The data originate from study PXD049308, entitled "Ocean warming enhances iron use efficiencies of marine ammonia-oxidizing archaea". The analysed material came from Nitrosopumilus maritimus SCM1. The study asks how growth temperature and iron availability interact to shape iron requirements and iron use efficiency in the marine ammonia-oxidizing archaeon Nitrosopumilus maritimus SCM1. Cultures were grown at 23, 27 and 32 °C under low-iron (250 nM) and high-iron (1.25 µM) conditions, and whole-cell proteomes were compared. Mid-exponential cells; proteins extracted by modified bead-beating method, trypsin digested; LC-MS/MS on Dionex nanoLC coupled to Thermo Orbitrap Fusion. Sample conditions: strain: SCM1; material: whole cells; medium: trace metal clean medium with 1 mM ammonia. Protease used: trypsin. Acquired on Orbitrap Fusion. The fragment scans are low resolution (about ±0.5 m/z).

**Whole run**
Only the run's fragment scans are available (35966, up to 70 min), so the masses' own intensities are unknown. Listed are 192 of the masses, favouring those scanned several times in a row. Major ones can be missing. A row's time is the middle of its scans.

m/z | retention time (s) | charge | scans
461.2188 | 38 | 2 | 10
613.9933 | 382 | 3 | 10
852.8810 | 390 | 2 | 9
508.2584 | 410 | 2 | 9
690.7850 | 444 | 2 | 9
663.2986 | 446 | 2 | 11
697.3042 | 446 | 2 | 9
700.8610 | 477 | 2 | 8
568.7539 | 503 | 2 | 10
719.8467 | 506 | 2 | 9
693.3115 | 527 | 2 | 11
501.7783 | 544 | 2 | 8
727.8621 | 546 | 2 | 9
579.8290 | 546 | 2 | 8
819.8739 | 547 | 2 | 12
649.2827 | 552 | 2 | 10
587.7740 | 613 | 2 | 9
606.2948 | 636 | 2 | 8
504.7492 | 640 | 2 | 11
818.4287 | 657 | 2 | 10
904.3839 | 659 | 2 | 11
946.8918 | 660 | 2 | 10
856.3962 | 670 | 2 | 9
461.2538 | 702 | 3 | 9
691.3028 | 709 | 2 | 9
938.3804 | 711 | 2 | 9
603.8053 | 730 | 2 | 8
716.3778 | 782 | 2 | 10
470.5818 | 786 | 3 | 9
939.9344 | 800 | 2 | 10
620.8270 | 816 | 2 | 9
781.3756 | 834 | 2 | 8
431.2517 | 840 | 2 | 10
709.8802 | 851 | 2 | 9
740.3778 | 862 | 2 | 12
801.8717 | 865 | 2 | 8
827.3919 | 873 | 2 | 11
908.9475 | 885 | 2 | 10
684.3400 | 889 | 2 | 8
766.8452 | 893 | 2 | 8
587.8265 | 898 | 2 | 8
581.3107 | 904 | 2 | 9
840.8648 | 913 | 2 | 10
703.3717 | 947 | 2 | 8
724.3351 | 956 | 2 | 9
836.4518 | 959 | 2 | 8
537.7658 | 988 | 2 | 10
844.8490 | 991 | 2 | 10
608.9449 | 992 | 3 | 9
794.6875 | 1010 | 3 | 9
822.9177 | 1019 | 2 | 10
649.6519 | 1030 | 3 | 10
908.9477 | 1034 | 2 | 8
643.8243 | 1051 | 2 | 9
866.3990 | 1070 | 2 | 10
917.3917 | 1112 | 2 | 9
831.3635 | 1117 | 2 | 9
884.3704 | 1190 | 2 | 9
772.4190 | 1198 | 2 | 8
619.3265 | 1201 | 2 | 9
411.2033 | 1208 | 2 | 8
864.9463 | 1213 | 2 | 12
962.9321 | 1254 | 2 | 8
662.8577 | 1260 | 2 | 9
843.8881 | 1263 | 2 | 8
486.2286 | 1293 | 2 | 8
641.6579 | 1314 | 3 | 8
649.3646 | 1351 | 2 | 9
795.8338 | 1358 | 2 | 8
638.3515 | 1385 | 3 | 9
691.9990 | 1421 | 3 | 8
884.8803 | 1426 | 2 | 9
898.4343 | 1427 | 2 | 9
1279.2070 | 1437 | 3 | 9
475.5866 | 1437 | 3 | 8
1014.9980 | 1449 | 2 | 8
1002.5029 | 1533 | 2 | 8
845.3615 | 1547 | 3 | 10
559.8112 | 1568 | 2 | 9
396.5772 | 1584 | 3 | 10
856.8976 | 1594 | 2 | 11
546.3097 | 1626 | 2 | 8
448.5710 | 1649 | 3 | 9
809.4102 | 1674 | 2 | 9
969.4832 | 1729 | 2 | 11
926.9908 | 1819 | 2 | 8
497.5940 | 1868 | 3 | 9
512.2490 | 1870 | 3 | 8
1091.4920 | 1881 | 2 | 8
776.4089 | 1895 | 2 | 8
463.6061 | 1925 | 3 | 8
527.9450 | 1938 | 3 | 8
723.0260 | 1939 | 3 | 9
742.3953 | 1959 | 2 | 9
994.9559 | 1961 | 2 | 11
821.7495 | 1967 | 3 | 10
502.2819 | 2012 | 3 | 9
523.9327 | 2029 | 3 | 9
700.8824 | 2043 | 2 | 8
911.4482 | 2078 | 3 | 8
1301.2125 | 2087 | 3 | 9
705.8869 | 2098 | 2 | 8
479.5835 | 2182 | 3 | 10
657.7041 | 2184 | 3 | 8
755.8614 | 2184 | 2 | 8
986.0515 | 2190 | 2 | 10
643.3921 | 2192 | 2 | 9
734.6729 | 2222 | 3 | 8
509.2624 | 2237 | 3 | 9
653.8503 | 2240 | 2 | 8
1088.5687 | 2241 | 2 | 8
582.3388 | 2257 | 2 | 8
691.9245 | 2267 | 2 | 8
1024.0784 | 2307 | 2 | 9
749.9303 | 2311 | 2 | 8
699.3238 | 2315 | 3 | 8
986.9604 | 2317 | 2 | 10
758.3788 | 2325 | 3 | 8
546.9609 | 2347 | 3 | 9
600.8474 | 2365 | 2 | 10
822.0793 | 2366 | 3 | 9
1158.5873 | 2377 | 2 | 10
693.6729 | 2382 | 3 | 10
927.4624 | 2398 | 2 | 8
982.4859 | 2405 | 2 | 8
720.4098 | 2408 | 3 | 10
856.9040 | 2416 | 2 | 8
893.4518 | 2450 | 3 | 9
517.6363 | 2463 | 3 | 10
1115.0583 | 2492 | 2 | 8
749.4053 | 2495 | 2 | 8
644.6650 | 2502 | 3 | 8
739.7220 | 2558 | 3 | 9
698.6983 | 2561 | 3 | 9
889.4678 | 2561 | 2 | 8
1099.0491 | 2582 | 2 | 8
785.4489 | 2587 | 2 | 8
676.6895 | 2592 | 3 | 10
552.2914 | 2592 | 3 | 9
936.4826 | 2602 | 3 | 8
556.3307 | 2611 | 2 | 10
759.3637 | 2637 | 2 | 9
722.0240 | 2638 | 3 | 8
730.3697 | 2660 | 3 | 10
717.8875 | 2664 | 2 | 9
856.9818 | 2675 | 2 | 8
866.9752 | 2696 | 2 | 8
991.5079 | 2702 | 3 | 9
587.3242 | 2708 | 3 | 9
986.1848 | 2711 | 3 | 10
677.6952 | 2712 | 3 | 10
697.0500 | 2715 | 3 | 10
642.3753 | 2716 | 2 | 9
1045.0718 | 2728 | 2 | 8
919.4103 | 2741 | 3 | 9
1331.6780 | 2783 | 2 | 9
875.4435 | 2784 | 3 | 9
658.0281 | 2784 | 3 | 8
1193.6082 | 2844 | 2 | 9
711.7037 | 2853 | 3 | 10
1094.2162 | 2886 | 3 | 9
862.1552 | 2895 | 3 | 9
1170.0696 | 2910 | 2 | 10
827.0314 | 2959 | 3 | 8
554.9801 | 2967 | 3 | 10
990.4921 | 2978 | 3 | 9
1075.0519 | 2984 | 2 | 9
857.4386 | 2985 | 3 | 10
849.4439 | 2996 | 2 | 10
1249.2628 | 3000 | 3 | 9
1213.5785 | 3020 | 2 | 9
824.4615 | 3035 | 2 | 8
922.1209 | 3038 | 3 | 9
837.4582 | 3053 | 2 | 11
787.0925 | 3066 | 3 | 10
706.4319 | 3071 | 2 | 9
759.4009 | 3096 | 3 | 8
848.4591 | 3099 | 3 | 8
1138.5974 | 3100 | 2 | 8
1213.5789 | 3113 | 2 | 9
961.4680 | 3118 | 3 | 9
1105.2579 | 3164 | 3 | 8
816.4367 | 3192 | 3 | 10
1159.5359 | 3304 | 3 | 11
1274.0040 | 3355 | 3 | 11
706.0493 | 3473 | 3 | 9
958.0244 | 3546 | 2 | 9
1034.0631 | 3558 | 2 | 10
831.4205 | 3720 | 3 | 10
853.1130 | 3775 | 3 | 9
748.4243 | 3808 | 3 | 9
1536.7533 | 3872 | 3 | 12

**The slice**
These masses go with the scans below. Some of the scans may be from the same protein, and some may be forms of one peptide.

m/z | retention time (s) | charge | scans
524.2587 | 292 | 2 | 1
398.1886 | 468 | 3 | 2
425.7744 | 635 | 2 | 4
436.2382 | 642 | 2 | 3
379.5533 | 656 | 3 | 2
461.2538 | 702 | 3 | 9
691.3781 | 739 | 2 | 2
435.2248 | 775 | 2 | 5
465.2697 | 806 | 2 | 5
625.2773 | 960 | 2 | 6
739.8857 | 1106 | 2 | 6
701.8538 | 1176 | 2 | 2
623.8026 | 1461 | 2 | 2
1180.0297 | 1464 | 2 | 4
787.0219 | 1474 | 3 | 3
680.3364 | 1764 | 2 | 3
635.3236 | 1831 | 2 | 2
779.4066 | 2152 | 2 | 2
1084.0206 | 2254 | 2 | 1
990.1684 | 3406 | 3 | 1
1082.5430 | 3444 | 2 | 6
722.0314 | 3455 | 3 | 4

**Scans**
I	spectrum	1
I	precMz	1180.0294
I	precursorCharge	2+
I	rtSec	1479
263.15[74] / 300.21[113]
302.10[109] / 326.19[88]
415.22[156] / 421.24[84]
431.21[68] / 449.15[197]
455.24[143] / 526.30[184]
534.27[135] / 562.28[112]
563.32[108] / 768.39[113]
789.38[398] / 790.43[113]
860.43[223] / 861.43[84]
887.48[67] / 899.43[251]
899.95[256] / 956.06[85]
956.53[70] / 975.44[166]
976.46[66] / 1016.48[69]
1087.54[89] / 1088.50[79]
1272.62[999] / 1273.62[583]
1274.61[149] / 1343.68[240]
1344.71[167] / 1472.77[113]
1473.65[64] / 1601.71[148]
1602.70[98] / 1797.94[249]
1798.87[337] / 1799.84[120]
Matches:
1. FDGELPVEEAPAEDAPESAEEK (confident)
Protein: Small ribosomal subunit protein eS6 (rps6e, A9A110)
Fragment ions: {"y12": 1272.62, "y12+i": 1273.62, "y7": 789.38, "y17+i": 1798.87, "y17²⁺": 899.43, "y17": 1797.94, "y13": 1343.68, "y8": 860.43, "b4": 449.15, "y13+i": 1344.71, "y9": 975.44, "y15": 1601.71, "a5": 534.27, "y7+i": 790.43, "y14": 1472.77, "b5": 562.28, "b3-H2O": 302.10, "y5": 563.32, "y15+i": 1602.70, "b10": 1087.54, "y18²⁺": 956.06, "a4": 421.24, "y8+i": 861.43, "b2": 263.15, "b9": 1016.48, "b4-H2O": 431.21, "b8": 887.48, "y9+i": 976.46, "y14+i": 1473.65}

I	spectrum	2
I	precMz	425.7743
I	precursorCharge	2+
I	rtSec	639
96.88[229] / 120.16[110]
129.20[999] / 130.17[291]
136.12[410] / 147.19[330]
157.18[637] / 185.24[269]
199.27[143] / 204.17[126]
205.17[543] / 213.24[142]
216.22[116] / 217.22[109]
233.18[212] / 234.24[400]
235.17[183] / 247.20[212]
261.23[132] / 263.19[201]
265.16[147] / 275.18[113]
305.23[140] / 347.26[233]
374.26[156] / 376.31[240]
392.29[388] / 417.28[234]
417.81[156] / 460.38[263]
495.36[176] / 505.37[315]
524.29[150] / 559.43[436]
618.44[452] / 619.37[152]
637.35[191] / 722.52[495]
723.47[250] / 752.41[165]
Matches:
1. KYVLLSK (confident)
Protein: Small ribosomal subunit protein eS6 (rps6e, A9A110)
Fragment ions: {"y1-H2O": 129.20, "y6": 722.52, "y5": 559.43, "imm Y": 136.12, "y2": 234.24, "y1": 147.19, "y4": 460.38, "y6+i": 723.47, "y3": 347.26, "b3-NH3": 374.26, "y2-H2O": 216.22, "b2-NH3": 275.18}

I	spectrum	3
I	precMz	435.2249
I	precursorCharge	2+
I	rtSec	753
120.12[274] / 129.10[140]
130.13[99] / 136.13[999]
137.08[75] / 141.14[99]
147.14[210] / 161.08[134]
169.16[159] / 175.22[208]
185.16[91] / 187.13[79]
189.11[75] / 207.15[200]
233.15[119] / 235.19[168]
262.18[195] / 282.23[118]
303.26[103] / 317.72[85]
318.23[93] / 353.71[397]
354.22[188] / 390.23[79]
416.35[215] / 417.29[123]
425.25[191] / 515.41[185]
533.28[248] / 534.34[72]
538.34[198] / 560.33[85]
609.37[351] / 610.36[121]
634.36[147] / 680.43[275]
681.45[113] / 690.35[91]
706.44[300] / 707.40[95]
Matches:
1. YPALYDK (confident)
Protein: AAA family ATPase, CDC48 subfamily (Nmar_0101, A9A140)
Fragment ions: {"y6²⁺": 353.71, "y5": 609.37, "y6": 706.44, "y1": 147.14, "y4": 538.34, "y2": 262.18, "y3": 425.25, "y1-H2O": 129.10, "y5+i": 610.36, "a2": 233.15, "y6+i": 707.40}

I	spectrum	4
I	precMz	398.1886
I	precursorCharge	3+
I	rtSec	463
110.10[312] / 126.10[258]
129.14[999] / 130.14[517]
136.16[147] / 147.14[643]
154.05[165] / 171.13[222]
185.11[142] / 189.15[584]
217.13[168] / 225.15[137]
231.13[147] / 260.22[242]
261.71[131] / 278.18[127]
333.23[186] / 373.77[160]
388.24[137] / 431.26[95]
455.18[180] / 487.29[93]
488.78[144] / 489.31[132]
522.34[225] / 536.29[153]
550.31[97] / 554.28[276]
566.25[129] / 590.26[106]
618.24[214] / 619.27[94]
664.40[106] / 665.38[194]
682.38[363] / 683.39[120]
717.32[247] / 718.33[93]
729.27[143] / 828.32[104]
Matches:
1. SEDDSHYVIK (confident)
Protein: 6-pyruvoyl tetrahydropterin synthase (Nmar_1469, A9A4R1)
Fragment ions: {"y1-H2O": 129.14, "y1": 147.14, "a2": 189.15, "imm H": 110.10, "y2": 260.22, "y4": 522.34, "b2": 217.13, "y6²⁺": 373.77, "imm Y": 136.16, "y8²⁺": 488.78, "y4²⁺": 261.71, "y7²⁺": 431.26}

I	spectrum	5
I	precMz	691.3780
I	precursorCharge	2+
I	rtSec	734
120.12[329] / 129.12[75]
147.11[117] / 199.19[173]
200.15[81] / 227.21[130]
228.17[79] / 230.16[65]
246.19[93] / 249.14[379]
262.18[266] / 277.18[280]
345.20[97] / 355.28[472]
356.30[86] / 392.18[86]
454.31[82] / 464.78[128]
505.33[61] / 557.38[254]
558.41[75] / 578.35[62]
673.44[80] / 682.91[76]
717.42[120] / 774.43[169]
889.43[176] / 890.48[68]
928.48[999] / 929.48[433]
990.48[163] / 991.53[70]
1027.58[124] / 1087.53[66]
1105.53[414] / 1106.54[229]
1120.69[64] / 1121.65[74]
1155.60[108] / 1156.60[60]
Matches:
1. IIQVPNPDKDSR (confident)
Protein: AAA family ATPase, CDC48 subfamily (Nmar_0101, A9A140)
Fragment ions: {"y8": 928.48, "b3": 355.28, "y8+i": 929.48, "y2": 262.18, "a2": 199.19, "b2": 227.21, "y8²⁺": 464.78, "y9": 1027.58, "y6": 717.42, "y10": 1155.60, "b3+i": 356.30, "b4": 454.31, "b10": 1120.69, "y10²⁺": 578.35, "y4": 505.33, "y10+i": 1156.60}

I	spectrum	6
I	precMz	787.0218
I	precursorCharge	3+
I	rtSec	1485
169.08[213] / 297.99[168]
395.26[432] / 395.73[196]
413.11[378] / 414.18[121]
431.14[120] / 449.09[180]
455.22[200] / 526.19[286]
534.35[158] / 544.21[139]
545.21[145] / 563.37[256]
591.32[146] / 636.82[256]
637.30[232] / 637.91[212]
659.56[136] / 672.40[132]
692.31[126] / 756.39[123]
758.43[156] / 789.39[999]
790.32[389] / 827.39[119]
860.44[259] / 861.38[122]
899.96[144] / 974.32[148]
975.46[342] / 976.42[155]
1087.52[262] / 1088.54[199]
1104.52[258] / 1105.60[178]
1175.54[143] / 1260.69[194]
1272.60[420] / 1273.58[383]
The same neutral mass as scan 1, at another charge and at about the same time. The peaks in common include that scan's b4, b10, y5, y7, y8, y9 and y12.
Matches:
1. FDGELPVEEAPAEDAPESAEEK (confident)
Protein: Small ribosomal subunit protein eS6 (rps6e, A9A110)
Fragment ions: {"y7": 789.39, "y7²⁺": 395.26, "y12": 1272.60, "y7+i": 790.32, "y12+i": 1273.58, "y9": 975.46, "b10": 1087.52, "y8": 860.44, "y10": 1104.52, "y12²⁺": 636.82, "y5": 563.37, "b10+i": 1088.54, "b4": 449.09, "y10+i": 1105.60, "b7": 758.43, "y9+i": 976.42, "y11": 1175.54, "b5-H2O or b10²⁺": 544.21, "y13²⁺": 672.40, "y6": 692.31, "y8+i": 861.38, "b4-H2O or y8²⁺": 431.14}

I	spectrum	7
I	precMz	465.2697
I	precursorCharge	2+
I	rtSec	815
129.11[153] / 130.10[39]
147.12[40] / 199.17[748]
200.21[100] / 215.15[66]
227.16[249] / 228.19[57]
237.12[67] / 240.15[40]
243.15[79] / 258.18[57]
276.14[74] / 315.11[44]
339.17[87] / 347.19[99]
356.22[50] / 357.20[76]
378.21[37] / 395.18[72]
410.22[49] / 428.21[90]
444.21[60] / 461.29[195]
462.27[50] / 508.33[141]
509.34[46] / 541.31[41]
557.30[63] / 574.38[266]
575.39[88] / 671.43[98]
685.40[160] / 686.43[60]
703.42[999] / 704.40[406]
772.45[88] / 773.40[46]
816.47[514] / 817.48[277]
Matches:
1. ILEINAEK (confident)
Protein: AAA family ATPase, CDC48 subfamily (Nmar_0101, A9A140)
Fragment ions: {"y6": 703.42, "a2": 199.17, "y7": 816.47, "y6+i": 704.40, "y7+i": 817.48, "y5": 574.38, "b2": 227.16, "y4": 461.29, "y6-H2O": 685.40, "y1-H2O": 129.11, "y3": 347.19, "y5+i": 575.39, "b3-NH3": 339.17, "y2": 276.14, "y5-NH3": 557.30, "y4-NH3": 444.21, "y2-H2O": 258.18, "b3": 356.22, "y4+i": 462.27, "y1": 147.12}

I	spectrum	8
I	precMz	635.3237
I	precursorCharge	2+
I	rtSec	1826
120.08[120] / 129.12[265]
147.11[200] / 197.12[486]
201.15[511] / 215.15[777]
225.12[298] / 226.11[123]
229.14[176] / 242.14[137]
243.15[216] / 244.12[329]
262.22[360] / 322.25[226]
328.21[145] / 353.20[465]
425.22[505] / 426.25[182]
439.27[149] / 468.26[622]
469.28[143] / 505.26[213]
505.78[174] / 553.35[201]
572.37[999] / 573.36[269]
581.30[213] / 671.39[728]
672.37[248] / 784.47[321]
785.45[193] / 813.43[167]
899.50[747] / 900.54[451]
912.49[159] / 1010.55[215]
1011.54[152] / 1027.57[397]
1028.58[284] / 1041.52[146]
Matches:
1. ELQDIVFYDK (confident)
Protein: 6-pyruvoyl tetrahydropterin synthase (Nmar_1469, A9A4R1)
Fragment ions: {"y4": 572.37, "a2": 215.15, "y7": 899.50, "y5": 671.39, "b4-H2O": 468.26, "y3": 425.22, "b3-H2O": 353.20, "y7+i": 900.54, "y8": 1027.57, "y2": 262.22, "y6": 784.47, "b2-H2O": 225.12, "y8+i": 1028.58, "y4+i": 573.36, "y1-H2O": 129.12, "y5+i": 672.37, "b2": 243.15, "y8-NH3": 1010.55, "y8-H2O²⁺": 505.26, "b5-H2O": 581.30, "y1": 147.11, "y6+i": 785.45, "y3+i": 426.25, "y8-NH3+i": 1011.54, "imm F": 120.08}

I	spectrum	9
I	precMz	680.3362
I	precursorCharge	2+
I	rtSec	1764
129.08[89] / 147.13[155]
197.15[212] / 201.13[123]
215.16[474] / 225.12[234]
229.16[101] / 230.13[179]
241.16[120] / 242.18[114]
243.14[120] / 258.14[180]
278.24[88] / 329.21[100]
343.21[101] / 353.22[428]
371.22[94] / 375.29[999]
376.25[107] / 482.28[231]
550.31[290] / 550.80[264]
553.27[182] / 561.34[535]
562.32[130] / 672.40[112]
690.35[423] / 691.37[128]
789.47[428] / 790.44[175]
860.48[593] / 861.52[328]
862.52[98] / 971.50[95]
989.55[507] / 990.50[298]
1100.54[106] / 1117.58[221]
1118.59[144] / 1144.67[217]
Matches:
1. ELQEAVEWPMK (confident)
Protein: AAA family ATPase, CDC48 subfamily (Nmar_0101, A9A140)
Fragment ions: {"y3": 375.29, "y7": 860.48, "y4": 561.34, "y8": 989.55, "a2": 215.16, "b3-H2O": 353.22, "y6": 789.47, "y5": 690.35, "y7+i": 861.52, "y8+i": 990.50, "y9-H2O²⁺": 550.31, "b2-H2O": 225.12, "b4-H2O": 482.28, "y9": 1117.58, "b5-H2O": 553.27, "y6+i": 790.44, "y1": 147.13, "y9+i": 1118.59, "y4+i": 562.32, "y5+i": 691.37, "b2": 243.14, "y3+i": 376.25, "y9-NH3": 1100.54, "a3": 343.21, "y8-H2O": 971.50, "b3": 371.22, "y1-H2O": 129.08, "y2": 278.24}

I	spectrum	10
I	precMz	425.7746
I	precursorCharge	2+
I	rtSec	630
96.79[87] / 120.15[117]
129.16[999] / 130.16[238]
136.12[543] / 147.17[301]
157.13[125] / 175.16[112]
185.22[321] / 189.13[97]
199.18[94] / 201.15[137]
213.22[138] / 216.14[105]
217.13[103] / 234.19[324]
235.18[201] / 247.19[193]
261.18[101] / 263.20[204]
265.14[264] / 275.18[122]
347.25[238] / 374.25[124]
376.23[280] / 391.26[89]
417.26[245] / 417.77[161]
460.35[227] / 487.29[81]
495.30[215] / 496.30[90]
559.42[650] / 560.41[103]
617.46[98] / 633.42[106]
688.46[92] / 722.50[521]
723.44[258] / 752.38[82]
The same precursor as scan 2 and at about the same time. The peaks in common include scan 2's y1, y2, y3, y4, y5 and y6.
Matches:
1. KYVLLSK (confident)
Protein: Small ribosomal subunit protein eS6 (rps6e, A9A110)
Fragment ions: {"y1-H2O": 129.16, "y5": 559.42, "imm Y": 136.12, "y6": 722.50, "y2": 234.19, "y1": 147.17, "y6+i": 723.44, "y3": 347.25, "y4": 460.35, "b3-NH3": 374.25, "b2-NH3": 275.18, "y2-H2O": 216.14, "y5+i": 560.41, "b5": 617.46, "b3": 391.26, "b4-NH3": 487.29}

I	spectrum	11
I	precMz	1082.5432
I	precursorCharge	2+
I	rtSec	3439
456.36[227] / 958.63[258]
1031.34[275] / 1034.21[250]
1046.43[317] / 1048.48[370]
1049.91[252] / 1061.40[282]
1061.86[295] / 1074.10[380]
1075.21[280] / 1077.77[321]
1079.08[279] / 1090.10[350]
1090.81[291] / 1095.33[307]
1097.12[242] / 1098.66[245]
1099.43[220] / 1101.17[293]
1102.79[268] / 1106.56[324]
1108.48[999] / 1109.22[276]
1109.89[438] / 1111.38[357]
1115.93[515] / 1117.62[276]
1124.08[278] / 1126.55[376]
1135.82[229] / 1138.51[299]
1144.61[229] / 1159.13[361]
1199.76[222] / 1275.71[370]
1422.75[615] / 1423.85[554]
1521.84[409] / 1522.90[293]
Matches:
1. QSAPC(+57.02)VVFFDEIDSIAPIR (possible)
Protein: AAA family ATPase, CDC48 subfamily (Nmar_0101, A9A140), if the peptide is right
Fragment ions: {"y12": 1422.75, "y12+i": 1423.85, "y13": 1521.84, "y11": 1275.71, "y13+i": 1522.90, "y4": 456.36}

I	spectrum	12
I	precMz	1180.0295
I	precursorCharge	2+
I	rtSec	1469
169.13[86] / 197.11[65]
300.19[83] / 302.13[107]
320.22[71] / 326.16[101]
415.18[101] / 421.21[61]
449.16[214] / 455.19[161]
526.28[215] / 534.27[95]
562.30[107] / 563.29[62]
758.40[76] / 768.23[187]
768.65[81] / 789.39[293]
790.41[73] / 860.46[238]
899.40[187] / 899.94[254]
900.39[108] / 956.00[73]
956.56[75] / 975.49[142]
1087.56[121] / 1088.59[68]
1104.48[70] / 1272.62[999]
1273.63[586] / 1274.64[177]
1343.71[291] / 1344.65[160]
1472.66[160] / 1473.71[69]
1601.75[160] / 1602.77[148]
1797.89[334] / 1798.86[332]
The same precursor as scan 1 and at about the same time. Shared peaks include scan 1's y9, y12, y13, y14, y15, y17, y17²⁺ and y18²⁺.
Matches:
1. FDGELPVEEAPAEDAPESAEEK (confident)
Protein: Small ribosomal subunit protein eS6 (rps6e, A9A110)
Fragment ions: {"y12": 1272.62, "y12+i": 1273.63, "y17": 1797.89, "y17+i": 1798.86, "y7": 789.39, "y13": 1343.71, "y8": 860.46, "b4": 449.16, "y17²⁺": 899.40, "y15": 1601.75, "y14": 1472.66, "y13+i": 1344.65, "y15+i": 1602.77, "y9": 975.49, "b10": 1087.56, "b3-H2O": 302.13, "b5": 562.30, "a5": 534.27, "b7": 758.40, "y18²⁺": 956.00, "y7+i": 790.41, "b3": 320.22, "y10": 1104.48, "y14+i": 1473.71, "b10+i": 1088.59, "y5": 563.29, "a4": 421.21}

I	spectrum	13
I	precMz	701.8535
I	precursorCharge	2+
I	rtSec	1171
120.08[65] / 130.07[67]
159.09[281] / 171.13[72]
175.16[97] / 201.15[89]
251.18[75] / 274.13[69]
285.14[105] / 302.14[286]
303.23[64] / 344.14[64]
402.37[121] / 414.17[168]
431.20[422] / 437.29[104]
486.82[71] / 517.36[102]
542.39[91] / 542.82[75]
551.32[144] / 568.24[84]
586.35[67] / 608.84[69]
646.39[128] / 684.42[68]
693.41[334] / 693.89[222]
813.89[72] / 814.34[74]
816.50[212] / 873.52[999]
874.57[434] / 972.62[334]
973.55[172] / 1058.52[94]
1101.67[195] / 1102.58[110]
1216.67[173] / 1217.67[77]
Matches:
1. WDEVGGLEDVKR (confident)
Protein: AAA family ATPase, CDC48 subfamily (Nmar_0101, A9A140)
Fragment ions: {"y8": 873.52, "y8+i": 874.57, "b3": 431.20, "y9": 972.62, "b2": 302.14, "y7": 816.50, "y10": 1101.67, "y11": 1216.67, "y9+i": 973.55, "b3-NH3": 414.17, "y10²⁺": 551.32, "y5": 646.39, "y3": 402.37, "y10+i": 1102.58, "y2-H2O or b2-NH3": 285.14, "y8²⁺": 437.29, "y4": 517.36, "y1": 175.16, "y10-H2O²⁺": 542.39, "y11+i": 1217.67, "y9²⁺": 486.82, "y11²⁺": 608.84, "a2": 274.13, "y2": 303.23}

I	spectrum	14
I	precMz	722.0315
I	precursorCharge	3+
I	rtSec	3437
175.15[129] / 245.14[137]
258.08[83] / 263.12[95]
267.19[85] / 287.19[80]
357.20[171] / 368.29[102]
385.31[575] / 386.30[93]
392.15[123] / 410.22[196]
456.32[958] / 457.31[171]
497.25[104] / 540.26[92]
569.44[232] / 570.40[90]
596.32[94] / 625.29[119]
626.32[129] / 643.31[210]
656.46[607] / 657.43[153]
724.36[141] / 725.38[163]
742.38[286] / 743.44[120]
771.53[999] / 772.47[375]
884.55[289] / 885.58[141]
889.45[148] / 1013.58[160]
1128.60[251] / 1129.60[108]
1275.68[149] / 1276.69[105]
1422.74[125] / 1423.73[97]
Matches:
1. QSAPC(+57.02)VVFFDEIDSIAPIR (confident)
Protein: AAA family ATPase, CDC48 subfamily (Nmar_0101, A9A140)
Fragment ions: {"y7": 771.53, "y4": 456.32, "y6": 656.46, "y3": 385.31, "y7+i": 772.47, "y8": 884.55, "b7": 742.38, "y10": 1128.60, "y5": 569.44, "b6": 643.31, "y4+i": 457.31, "b7-NH3": 725.38, "y9": 1013.58, "y6+i": 657.43, "y11": 1275.68, "b8": 889.45, "y8+i": 885.58, "b7-H2O": 724.36, "y1": 175.15, "b6-NH3": 626.32, "y12": 1422.74, "b7+i": 743.44, "b6-H2O": 625.29, "y10+i": 1129.60, "y11+i": 1276.69, "y3-NH3": 368.29, "y12+i": 1423.73, "y3+i": 386.30, "y5+i": 570.40, "b3": 287.19}

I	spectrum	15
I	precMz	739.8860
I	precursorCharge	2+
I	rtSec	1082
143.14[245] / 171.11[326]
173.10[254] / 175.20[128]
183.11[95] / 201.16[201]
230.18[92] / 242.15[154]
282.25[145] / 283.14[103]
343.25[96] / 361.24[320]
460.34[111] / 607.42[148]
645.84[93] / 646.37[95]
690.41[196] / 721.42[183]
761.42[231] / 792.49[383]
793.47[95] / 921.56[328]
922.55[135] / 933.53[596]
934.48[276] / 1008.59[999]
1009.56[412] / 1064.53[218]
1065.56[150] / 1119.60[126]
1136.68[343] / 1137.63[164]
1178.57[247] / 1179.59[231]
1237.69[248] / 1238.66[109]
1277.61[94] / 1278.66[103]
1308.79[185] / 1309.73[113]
Matches:
1. AVATQSEANFVSVR (confident)
Protein: AAA family ATPase, CDC48 subfamily (Nmar_0101, A9A140)
Fragment ions: {"y9": 1008.59, "y9+i": 1009.56, "y7": 792.49, "y10": 1136.68, "y8": 921.56, "b2": 171.11, "y3": 361.24, "y11": 1237.69, "a2": 143.14, "y12": 1308.79, "y6": 721.42, "y10+i": 1137.63, "b3": 242.15, "y5": 607.42, "y8+i": 922.55, "y1": 175.20, "y10-NH3": 1119.60, "y12+i": 1309.73, "y4": 460.34, "y11+i": 1238.66, "b4": 343.25, "y7+i": 793.47, "y12-H2O²⁺": 645.84}

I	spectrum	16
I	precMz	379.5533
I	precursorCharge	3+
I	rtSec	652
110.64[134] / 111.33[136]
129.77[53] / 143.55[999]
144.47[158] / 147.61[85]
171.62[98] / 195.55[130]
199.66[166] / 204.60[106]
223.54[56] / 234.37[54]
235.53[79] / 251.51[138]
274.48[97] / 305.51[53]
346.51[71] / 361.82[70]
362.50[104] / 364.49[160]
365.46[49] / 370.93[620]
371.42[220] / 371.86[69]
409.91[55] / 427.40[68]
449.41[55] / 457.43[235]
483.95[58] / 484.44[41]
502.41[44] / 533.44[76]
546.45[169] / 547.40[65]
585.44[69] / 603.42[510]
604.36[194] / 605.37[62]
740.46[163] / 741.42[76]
Matches:
1. GILLHGPSGTGK (confident)
Protein: AAA family ATPase, CDC48 subfamily (Nmar_0101, A9A140)
Fragment ions: {"a2": 143.55, "y8²⁺": 370.93, "y7": 603.42, "y7+i": 604.36, "y6": 546.45, "y8": 740.46, "y4 or y8-NH3²⁺": 362.50, "y8+i": 741.42, "y7-H2O": 585.44, "y9²⁺": 427.40, "y6+i": 547.40, "y10²⁺": 483.95, "y5": 449.41, "y3": 305.51}

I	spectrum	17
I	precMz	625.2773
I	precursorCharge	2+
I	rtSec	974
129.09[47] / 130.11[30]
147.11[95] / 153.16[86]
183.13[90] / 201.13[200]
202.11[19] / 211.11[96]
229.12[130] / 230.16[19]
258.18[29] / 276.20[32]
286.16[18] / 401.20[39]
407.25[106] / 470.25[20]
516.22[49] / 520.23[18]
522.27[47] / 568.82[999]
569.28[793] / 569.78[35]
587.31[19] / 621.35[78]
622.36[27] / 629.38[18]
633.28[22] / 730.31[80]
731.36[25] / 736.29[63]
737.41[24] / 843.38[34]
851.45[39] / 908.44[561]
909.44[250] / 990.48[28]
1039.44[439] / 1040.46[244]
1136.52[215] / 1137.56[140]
Matches:
1. IPMGDDVDMEK (confident)
Protein: AAA family ATPase, CDC48 subfamily (Nmar_0101, A9A140)
Fragment ions: {"y10²⁺": 568.82, "y8": 908.44, "y9": 1039.44, "y8+i": 909.44, "y9+i": 1040.46, "y10": 1136.52, "y10+i": 1137.56, "y3": 407.25, "b2": 211.11, "y1": 147.11, "a2": 183.13, "y5": 621.35, "y6": 736.29, "y1-H2O": 129.09, "y4": 522.27, "y7": 851.45, "b8": 843.38, "y2": 276.20, "y2-H2O": 258.18, "y5+i": 622.36, "y6+i": 737.41, "b6": 629.38}

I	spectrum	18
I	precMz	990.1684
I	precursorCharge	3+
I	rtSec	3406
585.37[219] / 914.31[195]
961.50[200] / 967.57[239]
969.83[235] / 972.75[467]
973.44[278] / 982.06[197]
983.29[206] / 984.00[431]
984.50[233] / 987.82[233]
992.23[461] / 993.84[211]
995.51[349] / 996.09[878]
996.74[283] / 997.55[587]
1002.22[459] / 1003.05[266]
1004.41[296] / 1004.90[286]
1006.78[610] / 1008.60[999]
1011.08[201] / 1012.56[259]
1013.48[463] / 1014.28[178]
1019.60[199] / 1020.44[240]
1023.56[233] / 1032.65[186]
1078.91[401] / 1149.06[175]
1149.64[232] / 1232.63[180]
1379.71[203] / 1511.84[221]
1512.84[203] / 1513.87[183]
Matches:
1. SPQTGSIFLDDGSFAFDYAHILPLVEK isolated at M+1 (possible)
Protein: 6-pyruvoyl tetrahydropterin synthase (Nmar_1469, A9A4R1), if the peptide is right
Fragment ions: {"prec-H2O³⁺": 984.00, "b20²⁺": 1078.91, "y5": 585.37, "y17²⁺": 961.50, "y9": 1019.60, "y20²⁺": 1149.06}

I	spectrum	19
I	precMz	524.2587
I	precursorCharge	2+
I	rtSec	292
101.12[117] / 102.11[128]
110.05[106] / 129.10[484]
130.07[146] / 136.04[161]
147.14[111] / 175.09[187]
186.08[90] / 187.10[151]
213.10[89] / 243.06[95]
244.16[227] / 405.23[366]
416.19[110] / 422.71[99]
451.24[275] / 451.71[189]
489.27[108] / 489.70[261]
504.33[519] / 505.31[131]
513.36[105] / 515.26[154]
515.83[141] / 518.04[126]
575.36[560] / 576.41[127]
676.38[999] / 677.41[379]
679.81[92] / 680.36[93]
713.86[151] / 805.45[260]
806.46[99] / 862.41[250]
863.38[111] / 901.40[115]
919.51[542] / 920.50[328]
Matches:
1. GAGGETAVTER (confident)
Protein: AAA family ATPase, CDC48 subfamily (Nmar_0101, A9A140)
Fragment ions: {"y6": 676.38, "y5": 575.36, "y9": 919.51, "y4": 504.33, "b2": 129.10, "y6+i": 677.41, "y3": 405.23, "y9+i": 920.50, "y7": 805.45, "y8": 862.41, "y1": 175.09, "prec-H2O²⁺": 515.26, "y4+i": 505.31, "y5+i": 576.41, "a2": 101.12, "y8+i": 863.38, "y7+i": 806.46, "b4": 243.06, "b3": 186.08}

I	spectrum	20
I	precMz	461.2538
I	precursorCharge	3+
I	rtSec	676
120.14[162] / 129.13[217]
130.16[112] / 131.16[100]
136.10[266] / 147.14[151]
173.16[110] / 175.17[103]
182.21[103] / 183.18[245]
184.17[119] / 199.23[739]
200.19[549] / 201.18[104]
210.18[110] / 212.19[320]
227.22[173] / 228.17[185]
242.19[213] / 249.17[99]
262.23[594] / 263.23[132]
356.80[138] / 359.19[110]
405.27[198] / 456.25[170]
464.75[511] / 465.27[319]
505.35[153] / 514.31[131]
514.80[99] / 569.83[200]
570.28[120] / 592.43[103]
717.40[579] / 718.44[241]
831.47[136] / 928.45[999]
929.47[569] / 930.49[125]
The same neutral mass as scan 5, in a different charge state. Shared peaks include scan 5's b2, y2, y4, y6, y8 and y8²⁺.
Matches:
1. IIQVPNPDKDSR (confident)
Protein: AAA family ATPase, CDC48 subfamily (Nmar_0101, A9A140)
Fragment ions: {"y8": 928.45, "a2": 199.23, "y2": 262.23, "y6": 717.40, "y8+i": 929.47, "y8²⁺": 464.75, "y6+i": 718.44, "b2": 227.22, "y4": 505.35, "y7": 831.47, "y9²⁺": 514.31, "y6²⁺ or y3-H2O": 359.19, "y1": 175.17}

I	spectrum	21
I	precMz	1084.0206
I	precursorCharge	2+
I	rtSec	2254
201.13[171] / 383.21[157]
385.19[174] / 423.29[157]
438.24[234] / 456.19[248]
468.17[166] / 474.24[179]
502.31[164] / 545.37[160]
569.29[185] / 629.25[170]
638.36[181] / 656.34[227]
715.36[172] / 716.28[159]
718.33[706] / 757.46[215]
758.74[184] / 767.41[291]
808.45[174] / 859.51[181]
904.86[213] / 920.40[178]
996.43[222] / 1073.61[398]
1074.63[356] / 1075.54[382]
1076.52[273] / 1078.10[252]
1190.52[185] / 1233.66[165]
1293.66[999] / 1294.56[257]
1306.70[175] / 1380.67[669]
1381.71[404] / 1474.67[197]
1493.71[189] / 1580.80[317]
Matches:
1. DASLSISISPSIYDPEESEK (probable)
Protein: Peptidase (Nmar_1636, A9A1L7)
Fragment ions: {"y11": 1293.66, "y6": 718.33, "y12": 1380.67, "y12+i": 1381.71, "y14": 1580.80, "y11+i": 1294.56, "b5-H2O": 456.19, "b7-H2O": 656.34, "y8": 996.43, "y13": 1493.71, "b6-H2O": 569.29, "y11-H2O²⁺": 638.36, "b5": 474.24, "a13": 1306.70}

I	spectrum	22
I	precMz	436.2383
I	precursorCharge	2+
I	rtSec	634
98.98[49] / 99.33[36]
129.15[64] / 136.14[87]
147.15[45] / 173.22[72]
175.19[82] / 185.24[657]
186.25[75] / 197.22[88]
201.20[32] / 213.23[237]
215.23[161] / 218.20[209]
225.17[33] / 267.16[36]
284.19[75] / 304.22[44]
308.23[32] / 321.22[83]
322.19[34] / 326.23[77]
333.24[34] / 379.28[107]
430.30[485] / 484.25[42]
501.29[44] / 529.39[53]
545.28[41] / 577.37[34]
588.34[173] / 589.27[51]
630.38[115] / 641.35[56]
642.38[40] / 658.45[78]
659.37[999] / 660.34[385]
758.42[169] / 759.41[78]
Matches:
1. LVASYYR (confident)
Protein: AAA family ATPase, CDC48 subfamily (Nmar_0101, A9A140)
Fragment ions: {"y5": 659.37, "a2": 185.24, "y5+i": 660.34, "b2": 213.23, "y4": 588.34, "y6": 758.42, "imm Y": 136.14, "y2-NH3 or y5-H2O²⁺": 321.22, "y1": 175.19, "y6+i": 759.41, "b3": 284.19, "y5-H2O": 641.35, "y4+i": 589.27, "y3": 501.29, "y3-NH3": 484.25}

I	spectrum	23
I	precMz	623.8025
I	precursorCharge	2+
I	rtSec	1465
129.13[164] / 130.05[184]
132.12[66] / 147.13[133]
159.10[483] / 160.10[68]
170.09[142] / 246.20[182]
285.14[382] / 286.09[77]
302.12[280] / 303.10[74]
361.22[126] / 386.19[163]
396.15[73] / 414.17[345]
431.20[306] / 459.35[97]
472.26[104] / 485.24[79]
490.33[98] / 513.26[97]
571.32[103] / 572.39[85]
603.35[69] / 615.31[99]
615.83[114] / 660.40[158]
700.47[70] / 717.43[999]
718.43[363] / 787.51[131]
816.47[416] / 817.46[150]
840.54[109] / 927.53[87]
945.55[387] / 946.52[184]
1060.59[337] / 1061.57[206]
Compared with scan 13, this peptide measures about 156.10 Da lighter. Shared peaks include that scan's b2 and b3. Moved by the same mass: that scan's y2 to 147.13 (y1 here), y3 to 246.20 (y2 here), y4 to 361.22 (y3 here), y5 to 490.33 (y4 here), y7 to 660.40 (y6 here).
Matches:
1. WDEVGGLEDVK (confident)
Protein: AAA family ATPase, CDC48 subfamily (Nmar_0101, A9A140)
Fragment ions: {"y7": 717.43, "y8": 816.47, "y9": 945.55, "y7+i": 718.43, "y10": 1060.59, "b3": 431.20, "b2": 302.12, "y10+i": 1061.57, "y1-NH3": 130.05, "y9+i": 946.52, "y2": 246.20, "y1-H2O": 129.13, "y6": 660.40, "y8+i": 817.46, "y1": 147.13, "y3": 361.22, "y4-H2O": 472.26, "y4": 490.33, "b4-NH3": 513.26, "y9-H2O": 927.53, "y7-NH3": 700.47, "y5": 603.35}

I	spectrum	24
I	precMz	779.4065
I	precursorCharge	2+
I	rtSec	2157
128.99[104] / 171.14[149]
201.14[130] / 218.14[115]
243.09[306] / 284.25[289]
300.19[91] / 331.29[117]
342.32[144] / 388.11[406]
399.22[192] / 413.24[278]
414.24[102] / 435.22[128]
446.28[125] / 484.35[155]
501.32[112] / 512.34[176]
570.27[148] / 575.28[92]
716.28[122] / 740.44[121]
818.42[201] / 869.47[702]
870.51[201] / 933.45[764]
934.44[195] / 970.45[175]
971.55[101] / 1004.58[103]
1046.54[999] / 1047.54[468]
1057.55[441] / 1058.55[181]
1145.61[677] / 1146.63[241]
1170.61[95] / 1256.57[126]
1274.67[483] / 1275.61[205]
Matches:
1. GLIEVIDNEEDIAK (confident)
Protein: 6-pyruvoyl tetrahydropterin synthase (Nmar_1469, A9A4R1)
Fragment ions: {"y9": 1046.54, "y8": 933.45, "y10": 1145.61, "y11": 1274.67, "y9+i": 1047.54, "b3": 284.25, "b4": 413.24, "y10+i": 1146.63, "y11+i": 1275.61, "y7": 818.42, "y8+i": 934.44, "b5": 512.34, "a5": 484.35, "b2": 171.14, "y2-NH3": 201.14, "y11-H2O": 1256.57, "y4": 446.28, "b7": 740.44, "y3": 331.29, "y2": 218.14, "b4+i": 414.24, "y5": 575.28}

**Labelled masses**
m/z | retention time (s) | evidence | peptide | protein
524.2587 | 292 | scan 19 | GAGGETAVTER | AAA family ATPase, CDC48 subfamily (A9A140)
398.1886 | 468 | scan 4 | SEDDSHYVIK | 6-pyruvoyl tetrahydropterin synthase (A9A4R1)
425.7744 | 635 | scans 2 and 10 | KYVLLSK | rps6e
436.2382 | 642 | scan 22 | LVASYYR | AAA family ATPase, CDC48 subfamily (A9A140)
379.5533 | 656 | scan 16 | GILLHGPSGTGK | AAA family ATPase, CDC48 subfamily (A9A140)
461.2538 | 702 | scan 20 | IIQVPNPDKDSR | AAA family ATPase, CDC48 subfamily (A9A140)
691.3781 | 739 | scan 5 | IIQVPNPDKDSR | AAA family ATPase, CDC48 subfamily (A9A140)
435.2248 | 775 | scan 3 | YPALYDK | AAA family ATPase, CDC48 subfamily (A9A140)
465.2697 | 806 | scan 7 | ILEINAEK | AAA family ATPase, CDC48 subfamily (A9A140)
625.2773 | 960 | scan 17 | IPMGDDVDMEK | AAA family ATPase, CDC48 subfamily (A9A140)
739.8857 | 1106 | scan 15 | AVATQSEANFVSVR | AAA family ATPase, CDC48 subfamily (A9A140)
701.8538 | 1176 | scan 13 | WDEVGGLEDVKR | AAA family ATPase, CDC48 subfamily (A9A140)
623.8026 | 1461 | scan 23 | WDEVGGLEDVK | AAA family ATPase, CDC48 subfamily (A9A140)
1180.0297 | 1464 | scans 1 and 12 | FDGELPVEEAPAEDAPESAEEK | rps6e
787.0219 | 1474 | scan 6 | FDGELPVEEAPAEDAPESAEEK | rps6e
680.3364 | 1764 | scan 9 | ELQEAVEWPMK | AAA family ATPase, CDC48 subfamily (A9A140)
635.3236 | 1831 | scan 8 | ELQDIVFYDK | 6-pyruvoyl tetrahydropterin synthase (A9A4R1)
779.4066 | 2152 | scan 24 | GLIEVIDNEEDIAK | 6-pyruvoyl tetrahydropterin synthase (A9A4R1)
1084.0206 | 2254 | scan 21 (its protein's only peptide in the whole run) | DASLSISISPSIYDPEESEK | Peptidase (A9A1L7) (rests on one peptide)
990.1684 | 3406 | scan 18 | SPQTGSIFLDDGSFAFDYAHILPLVEK isolated at M+1 (uncertain) | 6-pyruvoyl tetrahydropterin synthase (A9A4R1), if the peptide is right
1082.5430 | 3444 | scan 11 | QSAPC(+57.02)VVFFDEIDSIAPIR (uncertain) | AAA family ATPase, CDC48 subfamily (A9A140), if the peptide is right
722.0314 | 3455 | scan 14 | QSAPC(+57.02)VVFFDEIDSIAPIR | AAA family ATPase, CDC48 subfamily (A9A140)

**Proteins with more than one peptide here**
- Scans 1, 2, 6, 10 and 12: 2 peptides of Small ribosomal subunit protein eS6 (rps6e, A9A110). These scans cover residues 71-77 and 110-131 of its 137 residues.
- Scans 3, 5, 7, 9, 13, 14, 15, 16, 17, 19, 20, 22 and 23: 12 peptides of AAA family ATPase, CDC48 subfamily (Nmar_0101, A9A140). These scans cover residues 449-478, 486-497, 503-516, 541-570, 613-624, 627-645 and 716-722 of its 722 residues. Scan 11 may belong here too.
- Scans 4, 8 and 24: 3 peptides of 6-pyruvoyl tetrahydropterin synthase (Nmar_1469, A9A4R1). These scans cover residues 64-77, 104-113 and 194-203 of its 272 residues. Scan 18 may belong here too.